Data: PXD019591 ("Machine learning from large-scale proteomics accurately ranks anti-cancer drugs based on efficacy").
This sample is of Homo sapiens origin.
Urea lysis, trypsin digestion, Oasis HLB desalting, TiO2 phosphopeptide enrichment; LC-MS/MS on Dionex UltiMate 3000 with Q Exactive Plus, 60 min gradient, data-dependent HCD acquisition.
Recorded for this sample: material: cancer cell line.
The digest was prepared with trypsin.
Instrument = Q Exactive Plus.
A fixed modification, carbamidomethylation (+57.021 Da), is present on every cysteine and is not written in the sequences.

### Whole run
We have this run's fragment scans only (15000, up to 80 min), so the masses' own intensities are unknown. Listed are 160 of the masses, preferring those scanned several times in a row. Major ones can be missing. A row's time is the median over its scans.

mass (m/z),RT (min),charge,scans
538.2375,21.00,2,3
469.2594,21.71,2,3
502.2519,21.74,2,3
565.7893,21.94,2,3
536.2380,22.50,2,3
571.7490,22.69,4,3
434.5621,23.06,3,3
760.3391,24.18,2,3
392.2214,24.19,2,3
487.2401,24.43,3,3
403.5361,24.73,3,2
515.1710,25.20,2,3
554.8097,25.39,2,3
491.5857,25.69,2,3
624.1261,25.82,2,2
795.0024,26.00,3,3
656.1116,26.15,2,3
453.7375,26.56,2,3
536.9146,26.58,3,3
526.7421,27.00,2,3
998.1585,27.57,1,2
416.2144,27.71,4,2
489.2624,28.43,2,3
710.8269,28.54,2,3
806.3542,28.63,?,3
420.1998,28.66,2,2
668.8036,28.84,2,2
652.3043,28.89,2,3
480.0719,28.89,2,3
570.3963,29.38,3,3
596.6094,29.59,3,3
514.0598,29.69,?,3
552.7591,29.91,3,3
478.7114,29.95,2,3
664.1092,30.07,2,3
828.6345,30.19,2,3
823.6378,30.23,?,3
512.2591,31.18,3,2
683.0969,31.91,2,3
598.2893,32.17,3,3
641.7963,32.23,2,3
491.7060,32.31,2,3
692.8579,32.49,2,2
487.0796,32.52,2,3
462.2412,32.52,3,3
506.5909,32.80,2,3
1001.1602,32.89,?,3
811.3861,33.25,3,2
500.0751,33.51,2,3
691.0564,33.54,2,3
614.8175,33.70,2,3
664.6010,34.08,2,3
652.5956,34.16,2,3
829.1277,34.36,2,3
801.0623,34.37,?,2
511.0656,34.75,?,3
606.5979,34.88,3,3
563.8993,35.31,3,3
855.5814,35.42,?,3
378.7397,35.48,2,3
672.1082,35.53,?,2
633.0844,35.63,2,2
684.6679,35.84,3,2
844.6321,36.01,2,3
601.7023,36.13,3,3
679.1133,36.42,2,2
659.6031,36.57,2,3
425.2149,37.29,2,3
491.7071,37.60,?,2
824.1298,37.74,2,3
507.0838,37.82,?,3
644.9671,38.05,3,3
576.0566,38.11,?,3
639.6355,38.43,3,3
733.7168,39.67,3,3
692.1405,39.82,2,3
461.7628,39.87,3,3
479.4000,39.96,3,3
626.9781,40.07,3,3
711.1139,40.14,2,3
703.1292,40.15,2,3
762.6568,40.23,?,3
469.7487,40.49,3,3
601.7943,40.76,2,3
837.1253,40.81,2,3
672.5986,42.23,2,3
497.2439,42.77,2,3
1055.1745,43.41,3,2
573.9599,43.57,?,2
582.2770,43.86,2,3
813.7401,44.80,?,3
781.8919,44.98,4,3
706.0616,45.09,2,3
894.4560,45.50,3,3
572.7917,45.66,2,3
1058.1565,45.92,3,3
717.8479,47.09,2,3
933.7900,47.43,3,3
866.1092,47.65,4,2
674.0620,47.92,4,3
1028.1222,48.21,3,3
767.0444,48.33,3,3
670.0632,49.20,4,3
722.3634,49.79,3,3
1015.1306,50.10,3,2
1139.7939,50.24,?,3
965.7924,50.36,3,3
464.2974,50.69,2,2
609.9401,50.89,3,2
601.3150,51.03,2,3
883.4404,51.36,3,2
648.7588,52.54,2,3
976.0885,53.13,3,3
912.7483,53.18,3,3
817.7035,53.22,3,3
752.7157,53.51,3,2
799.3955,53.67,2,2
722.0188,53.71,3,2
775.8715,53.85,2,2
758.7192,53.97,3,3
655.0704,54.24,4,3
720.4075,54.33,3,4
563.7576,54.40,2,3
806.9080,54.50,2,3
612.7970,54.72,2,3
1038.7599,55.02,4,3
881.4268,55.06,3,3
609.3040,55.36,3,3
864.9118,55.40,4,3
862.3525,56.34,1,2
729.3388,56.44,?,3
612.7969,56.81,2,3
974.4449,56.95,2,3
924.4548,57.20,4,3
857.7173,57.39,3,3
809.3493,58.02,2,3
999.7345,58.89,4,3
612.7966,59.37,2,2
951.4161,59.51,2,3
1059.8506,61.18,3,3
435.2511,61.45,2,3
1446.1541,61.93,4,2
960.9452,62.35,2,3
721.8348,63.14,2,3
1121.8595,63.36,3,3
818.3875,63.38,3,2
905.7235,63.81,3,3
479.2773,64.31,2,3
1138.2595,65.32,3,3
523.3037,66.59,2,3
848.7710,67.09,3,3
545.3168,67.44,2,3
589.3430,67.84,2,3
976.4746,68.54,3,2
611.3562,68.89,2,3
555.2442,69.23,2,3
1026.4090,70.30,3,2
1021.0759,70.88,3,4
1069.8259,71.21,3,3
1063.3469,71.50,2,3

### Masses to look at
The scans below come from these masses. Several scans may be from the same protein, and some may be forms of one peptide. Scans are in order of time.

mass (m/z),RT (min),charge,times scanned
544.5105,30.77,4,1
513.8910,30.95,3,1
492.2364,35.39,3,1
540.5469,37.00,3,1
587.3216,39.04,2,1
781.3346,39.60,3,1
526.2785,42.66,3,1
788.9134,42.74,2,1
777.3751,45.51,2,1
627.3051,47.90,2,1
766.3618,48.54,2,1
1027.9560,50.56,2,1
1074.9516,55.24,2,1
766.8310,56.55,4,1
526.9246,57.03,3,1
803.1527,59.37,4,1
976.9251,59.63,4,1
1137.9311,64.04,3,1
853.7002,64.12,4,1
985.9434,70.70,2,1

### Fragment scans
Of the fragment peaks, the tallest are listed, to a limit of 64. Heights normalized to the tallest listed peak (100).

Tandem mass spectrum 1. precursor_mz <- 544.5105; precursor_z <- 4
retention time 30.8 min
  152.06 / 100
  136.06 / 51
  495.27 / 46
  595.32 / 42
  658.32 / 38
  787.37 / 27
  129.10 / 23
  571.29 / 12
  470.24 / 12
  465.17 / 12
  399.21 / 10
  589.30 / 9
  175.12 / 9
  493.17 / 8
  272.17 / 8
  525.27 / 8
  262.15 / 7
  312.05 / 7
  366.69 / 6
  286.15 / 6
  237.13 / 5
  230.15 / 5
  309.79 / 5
Best candidate: TKLHQLS[+79.9663]GSDQLESTAHSR 0.45; or TKLHQLSGS[+79.9663]DQLESTAHSR 0.35; or T[+79.9663]KLHQLSGSDQLESTAHSR 0.15
Localization is not certain.
Protein: C-Jun-amino-terminal kinase-interacting protein 4 (SPAG9, O60271)
Fragment matches under the best match: y1 175.12 | y2 262.15 | y3 399.21 | y4 470.24 | y5 571.29 | y5^2 286.15 | y6 658.32 | y7 787.37 | b2 230.15 | b10-98^2 525.27 | b11-98^2 589.30

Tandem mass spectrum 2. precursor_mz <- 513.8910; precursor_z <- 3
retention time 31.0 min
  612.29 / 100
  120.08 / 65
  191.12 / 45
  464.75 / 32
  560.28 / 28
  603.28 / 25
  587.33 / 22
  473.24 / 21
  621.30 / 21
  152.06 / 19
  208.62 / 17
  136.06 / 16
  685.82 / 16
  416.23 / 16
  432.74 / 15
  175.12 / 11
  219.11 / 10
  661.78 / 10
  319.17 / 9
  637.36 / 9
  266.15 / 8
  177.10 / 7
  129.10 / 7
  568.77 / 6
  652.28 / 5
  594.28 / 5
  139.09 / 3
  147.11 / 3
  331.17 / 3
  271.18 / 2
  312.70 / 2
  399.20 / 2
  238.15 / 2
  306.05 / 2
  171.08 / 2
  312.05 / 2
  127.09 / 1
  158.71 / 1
Best candidate: AFSSRS[+79.9663]YTSGPGSR 0.40; or AFSS[+79.9663]RSYTSGPGSR 0.30; or AFSSRSYT[+79.9663]SGPGSR 0.20
Localization is not certain.
Protein: Keratin, type II cytoskeletal 8 (KRT8, P05787) (or a close relative)
Fragment matches under the best match: y1 175.12 | y3 319.17 | y4 416.23 | y4^2 208.62 | y5 473.24 | y6 560.28 | y7^2 331.17 | b2 219.11 | y4-17 399.20 | y11-98^2 568.77 | y12-98^2 612.29 | y12-18^2 652.28 | y13-98^2 685.82 | a2 191.12 | imm F 120.08

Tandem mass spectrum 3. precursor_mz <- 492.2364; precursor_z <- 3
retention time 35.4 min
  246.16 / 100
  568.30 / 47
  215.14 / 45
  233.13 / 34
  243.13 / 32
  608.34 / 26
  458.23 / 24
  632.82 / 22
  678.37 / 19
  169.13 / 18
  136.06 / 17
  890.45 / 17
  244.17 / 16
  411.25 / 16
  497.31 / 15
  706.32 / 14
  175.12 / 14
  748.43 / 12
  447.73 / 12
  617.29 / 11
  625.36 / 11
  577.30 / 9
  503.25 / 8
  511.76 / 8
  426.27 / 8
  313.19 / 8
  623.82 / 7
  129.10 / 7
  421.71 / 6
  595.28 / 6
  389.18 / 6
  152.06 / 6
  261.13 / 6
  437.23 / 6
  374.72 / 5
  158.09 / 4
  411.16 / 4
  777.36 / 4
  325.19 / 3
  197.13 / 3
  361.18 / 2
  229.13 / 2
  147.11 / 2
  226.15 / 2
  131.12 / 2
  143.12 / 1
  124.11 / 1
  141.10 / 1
Best candidate: no reliable match

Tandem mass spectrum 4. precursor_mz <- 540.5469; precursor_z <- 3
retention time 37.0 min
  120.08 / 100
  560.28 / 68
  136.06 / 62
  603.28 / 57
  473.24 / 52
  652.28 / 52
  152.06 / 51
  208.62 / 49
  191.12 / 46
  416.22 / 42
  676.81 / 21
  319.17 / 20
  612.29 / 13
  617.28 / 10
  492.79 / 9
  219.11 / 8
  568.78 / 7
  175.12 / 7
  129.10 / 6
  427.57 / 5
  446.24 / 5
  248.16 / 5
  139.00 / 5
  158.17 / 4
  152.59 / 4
Best candidate: AFS[+79.9663]SRS[+79.9663]YTSGPGSR 0.30; or AFS[+79.9663]S[+79.9663]RSYTSGPGSR 0.25; or AFS[+79.9663]SRSYT[+79.9663]SGPGSR 0.15; or AFSS[+79.9663]RS[+79.9663]YTSGPGSR 0.05
Localization is not certain.
Protein: Keratin, type II cytoskeletal 8 (KRT8, P05787) (or a close relative), if the peptide is right
Fragment matches under the best match: y1 175.12 | y3 319.17 | y4 416.22 | y4^2 208.62 | y5 473.24 | y6 560.28 | b2 219.11 | y11-98^2 568.78 | y12-98^2 652.28 | a2 191.12 | imm F 120.08

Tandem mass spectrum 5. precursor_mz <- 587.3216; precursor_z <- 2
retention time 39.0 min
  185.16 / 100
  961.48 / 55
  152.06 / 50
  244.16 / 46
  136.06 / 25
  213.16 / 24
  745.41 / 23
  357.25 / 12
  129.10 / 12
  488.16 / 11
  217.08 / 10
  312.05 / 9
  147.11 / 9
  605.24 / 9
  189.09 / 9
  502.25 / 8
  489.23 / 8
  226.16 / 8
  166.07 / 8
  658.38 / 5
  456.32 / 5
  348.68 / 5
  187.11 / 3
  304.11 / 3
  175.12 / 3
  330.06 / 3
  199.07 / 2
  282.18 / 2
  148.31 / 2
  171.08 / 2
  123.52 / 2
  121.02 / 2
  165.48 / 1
Best candidate: LVSESSDVLPK 0.99
Protein: Keratin, type II cytoskeletal 8 (KRT8, P05787) (or a close relative)
Fragment matches: y1 147.11 | y2 244.16 | y3 357.25 | y4 456.32 | y6 658.38 | y7 745.41 | y9 961.48 | b2 213.16 | y1-18 129.10 | y2-18 226.16 | b3-18 282.18 | a2 185.16 | int(VS) 187.11 | int(SE-28) 189.09 | int(SE-18) 199.07 | int(SE) 217.08 | int(SES) 304.11

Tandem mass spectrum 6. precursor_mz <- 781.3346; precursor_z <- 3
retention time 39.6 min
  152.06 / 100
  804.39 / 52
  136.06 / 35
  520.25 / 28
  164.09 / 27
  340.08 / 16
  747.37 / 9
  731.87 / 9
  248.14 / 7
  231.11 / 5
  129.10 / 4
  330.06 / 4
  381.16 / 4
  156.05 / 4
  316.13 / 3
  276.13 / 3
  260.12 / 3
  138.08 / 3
Best candidate: QFTS[+79.9663]SSSMKGSCGIGGGIGGGSSR 0.10; or QFTSS[+79.9663]SSMKGSCGIGGGIGGGSSR 0.10; or QFTSSSSMKGS[+79.9663]CGIGGGIGGGSSR 0.10; or QFTSSS[+79.9663]SMKGSCGIGGGIGGGSSR 0.10
Localization is not certain.
Protein: Keratin, type I cytoskeletal 14 (KRT14, P02533) (or a close relative), a common contaminant, if the peptide is right
Fragment matches under the best match: y6 520.25 | y9 747.37 | y10 804.39 | b2 276.13 | a2 248.14

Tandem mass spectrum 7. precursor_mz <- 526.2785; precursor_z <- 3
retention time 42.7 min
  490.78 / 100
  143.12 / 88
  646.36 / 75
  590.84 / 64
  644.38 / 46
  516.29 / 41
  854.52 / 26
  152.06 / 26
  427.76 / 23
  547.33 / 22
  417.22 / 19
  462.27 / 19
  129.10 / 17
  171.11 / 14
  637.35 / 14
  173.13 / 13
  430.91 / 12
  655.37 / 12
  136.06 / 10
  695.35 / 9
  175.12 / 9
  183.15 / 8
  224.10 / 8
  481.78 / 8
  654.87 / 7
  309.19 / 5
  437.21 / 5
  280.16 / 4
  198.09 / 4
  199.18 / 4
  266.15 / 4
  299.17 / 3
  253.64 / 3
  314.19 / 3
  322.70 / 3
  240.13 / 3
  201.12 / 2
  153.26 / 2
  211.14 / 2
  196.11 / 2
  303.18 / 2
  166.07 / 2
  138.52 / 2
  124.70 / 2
Best candidate: GIQSLGS[+79.9663]PIKVNQR 0.99
Protein: Sciellin (SCEL, O95171)
Fragment matches: y1 175.12 | y2 303.18 | y3 417.22 | y4 516.29 | y5 644.38 | y5^2 322.70 | y7 854.52 | y7^2 427.76 | b2 171.11 | b3 299.17 | y5-17^2 314.19 | y8-98^2 462.27 | y9-98^2 490.78 | y10-98^2 547.33 | y11-98^2 590.84 | y12-98^2 654.87 | y12-17^2 695.35 | a2 143.12 | int(SL-28) 173.13 | int(PI-28) 183.15 | int(SL) 201.12 | int(PI) 211.14

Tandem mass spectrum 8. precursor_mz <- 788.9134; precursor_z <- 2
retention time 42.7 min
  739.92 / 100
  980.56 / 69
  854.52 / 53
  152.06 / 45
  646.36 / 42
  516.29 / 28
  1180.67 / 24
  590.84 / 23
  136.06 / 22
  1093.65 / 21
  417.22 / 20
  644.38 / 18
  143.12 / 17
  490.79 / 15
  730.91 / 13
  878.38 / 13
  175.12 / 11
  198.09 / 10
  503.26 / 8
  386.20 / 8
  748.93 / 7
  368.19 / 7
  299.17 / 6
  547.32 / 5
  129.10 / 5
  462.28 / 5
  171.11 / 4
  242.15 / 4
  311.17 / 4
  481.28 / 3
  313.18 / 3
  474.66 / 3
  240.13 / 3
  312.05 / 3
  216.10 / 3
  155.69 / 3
Same neutral mass as scan 7, at another charge and at about the same time. Recurring here: that scan's b2, b3, y1, y3, y4, y5 and y7.
Best candidate: GIQSLGS[+79.9663]PIKVNQR 0.99
Protein: Sciellin (SCEL, O95171)
Fragment matches: y1 175.12 | y3 417.22 | y4 516.29 | y5 644.38 | y7 854.52 | b2 171.11 | b3 299.17 | b4 386.20 | y8-98^2 462.28 | y9-98 980.56 | y9-98^2 490.79 | y10-98 1093.65 | y10-98^2 547.32 | y11-98 1180.67 | y11-98^2 590.84 | b4-18 368.19 | b5-18 481.28 | a2 143.12 | prec-98^2 739.92 | int(QS-18) 198.09 | int(QS) 216.10 | int(IQ) 242.15

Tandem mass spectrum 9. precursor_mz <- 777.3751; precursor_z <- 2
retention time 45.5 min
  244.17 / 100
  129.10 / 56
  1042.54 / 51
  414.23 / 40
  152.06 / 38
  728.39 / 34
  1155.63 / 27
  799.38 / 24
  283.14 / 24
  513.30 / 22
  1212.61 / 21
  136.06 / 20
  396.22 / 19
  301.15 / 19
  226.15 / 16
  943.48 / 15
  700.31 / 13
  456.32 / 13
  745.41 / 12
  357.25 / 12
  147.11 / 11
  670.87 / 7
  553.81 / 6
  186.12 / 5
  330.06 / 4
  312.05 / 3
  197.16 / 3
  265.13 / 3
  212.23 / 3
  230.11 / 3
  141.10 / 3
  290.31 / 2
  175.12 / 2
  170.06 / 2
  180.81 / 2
Compared with scan 5, this peptide measures about 380.11 Da heavier. The peaks in common include scan 5's y1, y2, y3, y4 and y7.
Best candidate: DGKLVS[+79.9663]ESSDVLPK 0.95
Protein: Keratin, type II cytoskeletal 8 (KRT8, P05787) (or a close relative)
Fragment matches: y1 147.11 | y2 244.17 | y3 357.25 | y4 456.32 | y7 745.41 | b3 301.15 | b4 414.23 | b5 513.30 | y1-18 129.10 | y2-18 226.15 | y9-98 943.48 | y10-98 1042.54 | y11-98 1155.63 | y13-98^2 670.87 | b3-18 283.14 | b4-18 396.22 | b12-98 1212.61 | prec-98^2 728.39 | int(GK) 186.12

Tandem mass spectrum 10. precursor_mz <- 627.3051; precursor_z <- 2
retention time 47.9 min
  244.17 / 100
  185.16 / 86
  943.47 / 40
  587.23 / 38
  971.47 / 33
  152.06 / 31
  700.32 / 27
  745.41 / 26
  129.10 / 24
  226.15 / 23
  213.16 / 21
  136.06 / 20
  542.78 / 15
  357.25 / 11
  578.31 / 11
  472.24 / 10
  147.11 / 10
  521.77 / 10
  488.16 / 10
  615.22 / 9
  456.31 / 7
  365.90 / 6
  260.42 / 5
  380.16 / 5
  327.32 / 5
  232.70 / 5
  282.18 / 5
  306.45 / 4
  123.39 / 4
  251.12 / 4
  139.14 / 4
Relative to scan 5, the neutral mass is about 79.97 Da heavier. Recurring here: scan 5's b2, y1, y2, y3, y4 and y7.
Best candidate: LVS[+79.9663]ESSDVLPK 0.98
Protein: Keratin, type II cytoskeletal 8 (KRT8, P05787) (or a close relative)
Fragment matches: y1 147.11 | y2 244.17 | y3 357.25 | y4 456.31 | y7 745.41 | b2 213.16 | b3 380.16 | y1-18 129.10 | y2-18 226.15 | y9-98 943.47 | y9-98^2 472.24 | y10-98^2 521.77 | b3-98 282.18 | b7-98 700.32 | a2 185.16 | prec-98^2 578.31

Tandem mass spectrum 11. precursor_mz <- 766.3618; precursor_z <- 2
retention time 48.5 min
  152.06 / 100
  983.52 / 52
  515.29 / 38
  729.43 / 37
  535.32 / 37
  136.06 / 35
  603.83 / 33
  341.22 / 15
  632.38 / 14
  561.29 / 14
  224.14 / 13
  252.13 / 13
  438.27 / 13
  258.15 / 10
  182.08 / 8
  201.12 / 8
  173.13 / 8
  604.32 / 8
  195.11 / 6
Best candidate: SGIETFS[+79.9663]PPPPPPK with an M+1 precursor 0.60; or SGIET[+79.9663]FSPPPPPPK with an M+1 precursor 0.30
Localization is not certain.
Protein: Inactive tyrosine-protein kinase PRAG1 (PRAG1, Q86YV5)
Fragment matches under the best match: y3 341.22 | y4 438.27 | y5 535.32 | y6 632.38 | y7 729.43 | b3 258.15

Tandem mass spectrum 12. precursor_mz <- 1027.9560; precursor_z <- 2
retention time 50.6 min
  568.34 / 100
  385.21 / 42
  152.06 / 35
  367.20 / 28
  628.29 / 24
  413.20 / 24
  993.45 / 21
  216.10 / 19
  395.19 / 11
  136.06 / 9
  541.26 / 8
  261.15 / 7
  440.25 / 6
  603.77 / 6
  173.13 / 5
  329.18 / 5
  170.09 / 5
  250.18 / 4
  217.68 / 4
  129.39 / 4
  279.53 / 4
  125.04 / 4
Best candidate: [-17.0265]-QTSIQSPSSYGNSS[+79.9663]PPLNK 0.70; or [-17.0265]-QTSIQSPSSYGNS[+79.9663]SPPLNK 0.15
Localization is not certain.
Protein: Tumor protein 63 (TP63, Q9H3D4), if the peptide is right
Fragment matches under the best match: y2 261.15 | y5 568.34 | y9 993.45 | b4 413.20 | b5 541.26 | b6 628.29 | b4-18 395.19 | a4 385.21 | int(QS) 216.10

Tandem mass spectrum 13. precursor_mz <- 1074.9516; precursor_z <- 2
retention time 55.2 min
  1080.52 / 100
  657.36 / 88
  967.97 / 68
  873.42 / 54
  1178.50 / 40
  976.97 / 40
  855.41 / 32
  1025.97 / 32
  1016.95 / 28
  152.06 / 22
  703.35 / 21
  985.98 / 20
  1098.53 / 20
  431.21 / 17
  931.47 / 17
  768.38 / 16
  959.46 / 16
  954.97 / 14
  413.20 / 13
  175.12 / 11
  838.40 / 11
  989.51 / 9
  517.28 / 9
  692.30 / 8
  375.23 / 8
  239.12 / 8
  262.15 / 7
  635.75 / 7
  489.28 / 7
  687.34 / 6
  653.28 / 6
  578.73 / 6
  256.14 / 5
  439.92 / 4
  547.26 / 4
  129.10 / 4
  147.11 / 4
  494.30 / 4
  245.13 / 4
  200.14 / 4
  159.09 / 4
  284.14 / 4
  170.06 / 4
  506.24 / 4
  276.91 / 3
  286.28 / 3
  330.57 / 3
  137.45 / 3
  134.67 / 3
Best candidate: WPFSGKTS[+79.9663]PPCS[+79.9663]PANLSR 0.90; or WPFSGKT[+79.9663]SPPCS[+79.9663]PANLSR 0.05
Localization is not certain.
Protein: Choline-phosphate cytidylyltransferase A (PCYT1A, P49585)
Fragment matches under the best match: y1 175.12 | y2 262.15 | y3 375.23 | y4 489.28 | y6 657.36 | y10 1178.50 | b2 284.14 | b3 431.21 | b6 703.35 | y2-17 245.13 | y10-98 1080.52 | b3-18 413.20 | b8-98 873.42 | a2 256.14 | prec-98^2 1025.97 | int(PFSGK) 517.28 | imm W 159.09

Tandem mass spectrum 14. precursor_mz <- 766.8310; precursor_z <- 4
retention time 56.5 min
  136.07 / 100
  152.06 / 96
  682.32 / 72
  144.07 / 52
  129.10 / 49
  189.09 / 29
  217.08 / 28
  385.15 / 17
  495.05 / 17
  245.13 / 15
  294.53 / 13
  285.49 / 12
Best candidate: DTYSDRSGSSS[+79.9663]PDSEITELKFPSINHD 0.25; or DTYS[+79.9663]DRSGSSSPDSEITELKFPSINHD 0.05; or DTYSDRSGS[+79.9663]SSPDSEITELKFPSINHD 0.05; or DTYSDRSGSS[+79.9663]SPDSEITELKFPSINHD 0.05
Localization is not certain.
Protein: CTP synthase 1 (CTPS1, P17812), if the peptide is right
Fragment matches under the best match: y3 385.15 | y6 682.32 | b2 217.08 | a2 189.09

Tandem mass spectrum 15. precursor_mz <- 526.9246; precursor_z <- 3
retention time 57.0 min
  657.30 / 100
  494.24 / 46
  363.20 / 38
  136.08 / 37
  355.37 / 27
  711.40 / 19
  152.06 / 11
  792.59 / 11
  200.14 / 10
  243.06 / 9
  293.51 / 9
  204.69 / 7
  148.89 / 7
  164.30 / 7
Best candidate: AKSLES[+79.9663]LIYMSTR 0.50; or AKS[+79.9663]LESLIYMSTR 0.40
Localization is not certain.
Protein: Sciellin (SCEL, O95171)
Fragment matches under the best match: y3 363.20 | y4 494.24 | y5 657.30 | b2 200.14 | b7-98 711.40 | imm Y 136.08

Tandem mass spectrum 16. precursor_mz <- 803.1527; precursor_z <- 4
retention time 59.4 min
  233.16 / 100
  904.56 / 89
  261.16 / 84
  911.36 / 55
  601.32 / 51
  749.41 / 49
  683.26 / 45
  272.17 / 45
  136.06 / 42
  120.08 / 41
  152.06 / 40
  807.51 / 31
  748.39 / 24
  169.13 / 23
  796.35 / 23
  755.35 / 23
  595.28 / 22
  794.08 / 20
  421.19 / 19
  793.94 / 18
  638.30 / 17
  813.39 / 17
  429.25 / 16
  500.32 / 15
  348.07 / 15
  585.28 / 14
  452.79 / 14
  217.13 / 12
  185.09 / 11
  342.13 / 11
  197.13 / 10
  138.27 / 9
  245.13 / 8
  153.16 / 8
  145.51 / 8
Best candidate: LFAPVPFPSGSTEDVS[+79.9663]PSGPQQPPPLPQKK 0.30; or LFAPVPFPSGSTEDVSPS[+79.9663]GPQQPPPLPQKK 0.10; or LFAPVPFPS[+79.9663]GSTEDVSPSGPQQPPPLPQKK 0.05; or LFAPVPFPSGS[+79.9663]TEDVSPSGPQQPPPLPQKK 0.05
Localization is not certain.
Protein: Inactive tyrosine-protein kinase PRAG1 (PRAG1, Q86YV5), if the peptide is right
Fragment matches under the best match: y4 500.32 | y7 807.51 | y8 904.56 | y8^2 452.79 | y23^3 813.39 | b2 261.16 | a2 233.16 | int(PSGPQQ) 595.28 | imm F 120.08

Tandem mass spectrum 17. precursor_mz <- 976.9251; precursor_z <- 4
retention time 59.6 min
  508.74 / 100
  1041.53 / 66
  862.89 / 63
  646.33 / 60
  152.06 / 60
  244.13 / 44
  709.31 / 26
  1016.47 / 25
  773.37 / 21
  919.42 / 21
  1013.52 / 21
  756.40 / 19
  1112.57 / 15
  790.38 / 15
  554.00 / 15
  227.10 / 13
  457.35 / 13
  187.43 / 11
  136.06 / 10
Best candidate: [-17.0265]-QVFRLEEGVAS[+79.9663]DEEAEEAQPGSGPSPEPEGSPPAHPQ 0.55; or [-17.0265]-QVFRLEEGVASDEEAEEAQPGSGPS[+79.9663]PEPEGSPPAHPQ 0.30; or [-17.0265]-QVFRLEEGVASDEEAEEAQPGS[+79.9663]GPSPEPEGSPPAHPQ 0.05
Localization is not certain.
Protein: Myosin-14 (MYH14, Q7Z406)
Fragment matches under the best match: y2 244.13 | y6 646.33 | y8 790.38 | y9 919.42 | y10 1016.47 | y10^2 508.74 | y18^2 862.89 | b6 756.40 | b9 1041.53 | b10 1112.57 | y2-17 227.10

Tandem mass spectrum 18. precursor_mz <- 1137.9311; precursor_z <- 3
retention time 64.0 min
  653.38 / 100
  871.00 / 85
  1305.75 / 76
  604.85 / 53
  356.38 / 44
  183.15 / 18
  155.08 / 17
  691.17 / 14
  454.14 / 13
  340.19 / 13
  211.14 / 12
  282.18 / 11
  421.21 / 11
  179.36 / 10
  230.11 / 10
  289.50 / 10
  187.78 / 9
Best candidate: GIPLATGDTS[+79.9663]PEPELLPGAPLPPPKEVINGNIK 0.45; or GIPLATGDT[+79.9663]SPEPELLPGAPLPPPKEVINGNIK 0.05; or GIPLAT[+79.9663]GDTSPEPELLPGAPLPPPKEVINGNIK 0.05
Localization is not certain.
Protein: Eukaryotic translation initiation factor 3 subunit G (EIF3G, O75821), if the peptide is right
Fragment matches under the best match: y11^2 604.85 | y12 1305.75 | y12^2 653.38 | y17^2 871.00 | int(PG) 155.08 | int(IP-28) 183.15 | int(IP) 211.14 | int(ATG) 230.11 | int(PLA) 282.18 | int(PEL) 340.19

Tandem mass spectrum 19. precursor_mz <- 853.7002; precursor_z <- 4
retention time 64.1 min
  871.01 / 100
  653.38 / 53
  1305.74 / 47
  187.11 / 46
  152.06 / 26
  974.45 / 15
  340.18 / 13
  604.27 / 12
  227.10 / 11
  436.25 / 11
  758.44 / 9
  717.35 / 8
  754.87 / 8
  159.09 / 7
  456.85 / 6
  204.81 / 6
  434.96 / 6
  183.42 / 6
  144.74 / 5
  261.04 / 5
Best candidate: GIPLATGDTS[+79.9663]PEPELLPGAPLPPPKEVINGNIK 0.45; or GIPLAT[+79.9663]GDTSPEPELLPGAPLPPPKEVINGNIK 0.05; or GIPLATGDT[+79.9663]SPEPELLPGAPLPPPKEVINGNIK 0.05
Localization is not certain.
Protein: Eukaryotic translation initiation factor 3 subunit G (EIF3G, O75821), if the peptide is right
Fragment matches under the best match: y12 1305.74 | y12^2 653.38 | y14^2 758.44 | y17^2 871.01 | int(PE) 227.10 | int(PEL) 340.18 | int(PGAPL) 436.25

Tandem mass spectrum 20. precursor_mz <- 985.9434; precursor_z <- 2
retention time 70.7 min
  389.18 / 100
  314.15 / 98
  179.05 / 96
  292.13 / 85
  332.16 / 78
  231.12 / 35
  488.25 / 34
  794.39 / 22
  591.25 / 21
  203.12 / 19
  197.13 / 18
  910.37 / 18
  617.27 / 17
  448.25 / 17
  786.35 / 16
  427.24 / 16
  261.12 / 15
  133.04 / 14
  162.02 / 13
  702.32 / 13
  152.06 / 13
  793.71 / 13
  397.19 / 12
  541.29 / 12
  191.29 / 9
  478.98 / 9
Best candidate: VMTIPYQPMPASS[+79.9663]PVIC 0.70; or VMTIPYQPMPAS[+79.9663]SPVIC 0.15
Localization is not certain.
Protein: Poly(rC)-binding protein 1 (PCBP1, Q15365)
Fragment matches under the best match: y1 179.05 | y2 292.13 | y4 488.25 | y8 910.37 | b2 231.12 | b3 332.16 | b3-18 314.15 | b4-18 427.24 | a2 203.12 | int(PV) 197.13 | int(PY) 261.12 | int(PYQ) 389.18 | int(PMPA) 397.19 | int(PYQPM) 617.27 | imm C(cam) 133.04

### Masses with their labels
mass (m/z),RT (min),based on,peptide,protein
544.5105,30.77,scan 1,TKLHQLS[+79.9663]GSDQLESTAHSR (site uncertain),SPAG9
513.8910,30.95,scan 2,AFSSRS[+79.9663]YTSGPGSR (site uncertain),KRT8 (or a close relative)
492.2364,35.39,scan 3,unassigned,-
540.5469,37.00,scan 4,AFS[+79.9663]SRS[+79.9663]YTSGPGSR (only a guess),"KRT8 (or a close relative), if the peptide is right"
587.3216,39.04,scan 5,LVSESSDVLPK,KRT8 (or a close relative)
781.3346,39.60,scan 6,QFTS[+79.9663]SSSMKGSCGIGGGIGGGSSR (only a guess),"KRT14 (or a close relative), a contaminant, if the peptide is right"
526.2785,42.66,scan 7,GIQSLGS[+79.9663]PIKVNQR,SCEL
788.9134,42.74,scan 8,GIQSLGS[+79.9663]PIKVNQR,SCEL
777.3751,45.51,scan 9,DGKLVS[+79.9663]ESSDVLPK,KRT8 (or a close relative)
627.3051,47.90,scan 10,LVS[+79.9663]ESSDVLPK,KRT8 (or a close relative)
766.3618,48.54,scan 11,SGIETFS[+79.9663]PPPPPPK with an M+1 precursor (site uncertain),PRAG1
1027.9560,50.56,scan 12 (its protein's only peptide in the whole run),[-17.0265]-QTSIQSPSSYGNSS[+79.9663]PPLNK (uncertain),"TP63, if the peptide is right (rests on one peptide)"
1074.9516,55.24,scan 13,WPFSGKTS[+79.9663]PPCS[+79.9663]PANLSR (site uncertain),PCYT1A
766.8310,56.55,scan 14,DTYSDRSGSSS[+79.9663]PDSEITELKFPSINHD (only a guess),"CTPS1, if the peptide is right"
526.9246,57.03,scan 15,AKSLES[+79.9663]LIYMSTR (site uncertain),SCEL
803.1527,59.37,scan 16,LFAPVPFPSGSTEDVS[+79.9663]PSGPQQPPPLPQKK (only a guess),"PRAG1, if the peptide is right"
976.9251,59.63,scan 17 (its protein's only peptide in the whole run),[-17.0265]-QVFRLEEGVAS[+79.9663]DEEAEEAQPGSGPSPEPEGSPPAHPQ (site uncertain),MYH14 (rests on one peptide)
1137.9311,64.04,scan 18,GIPLATGDTS[+79.9663]PEPELLPGAPLPPPKEVINGNIK (only a guess),"EIF3G, if the peptide is right"
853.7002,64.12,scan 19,GIPLATGDTS[+79.9663]PEPELLPGAPLPPPKEVINGNIK (only a guess),"EIF3G, if the peptide is right"
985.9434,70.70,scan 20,VMTIPYQPMPASS[+79.9663]PVIC (site uncertain),PCBP1

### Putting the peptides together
- Scans 2, 5, 9 and 10: 3 peptides of Keratin, type II cytoskeletal 8 (KRT8, P05787). These scans cover residues 19-32 and 470-483 of its 483 residues. Scan 4 may belong here too.
- Scans 7, 8 and 15: 2 peptides of Sciellin (SCEL, O95171). These scans cover residues 287-299 and 306-319 of its 688 residues.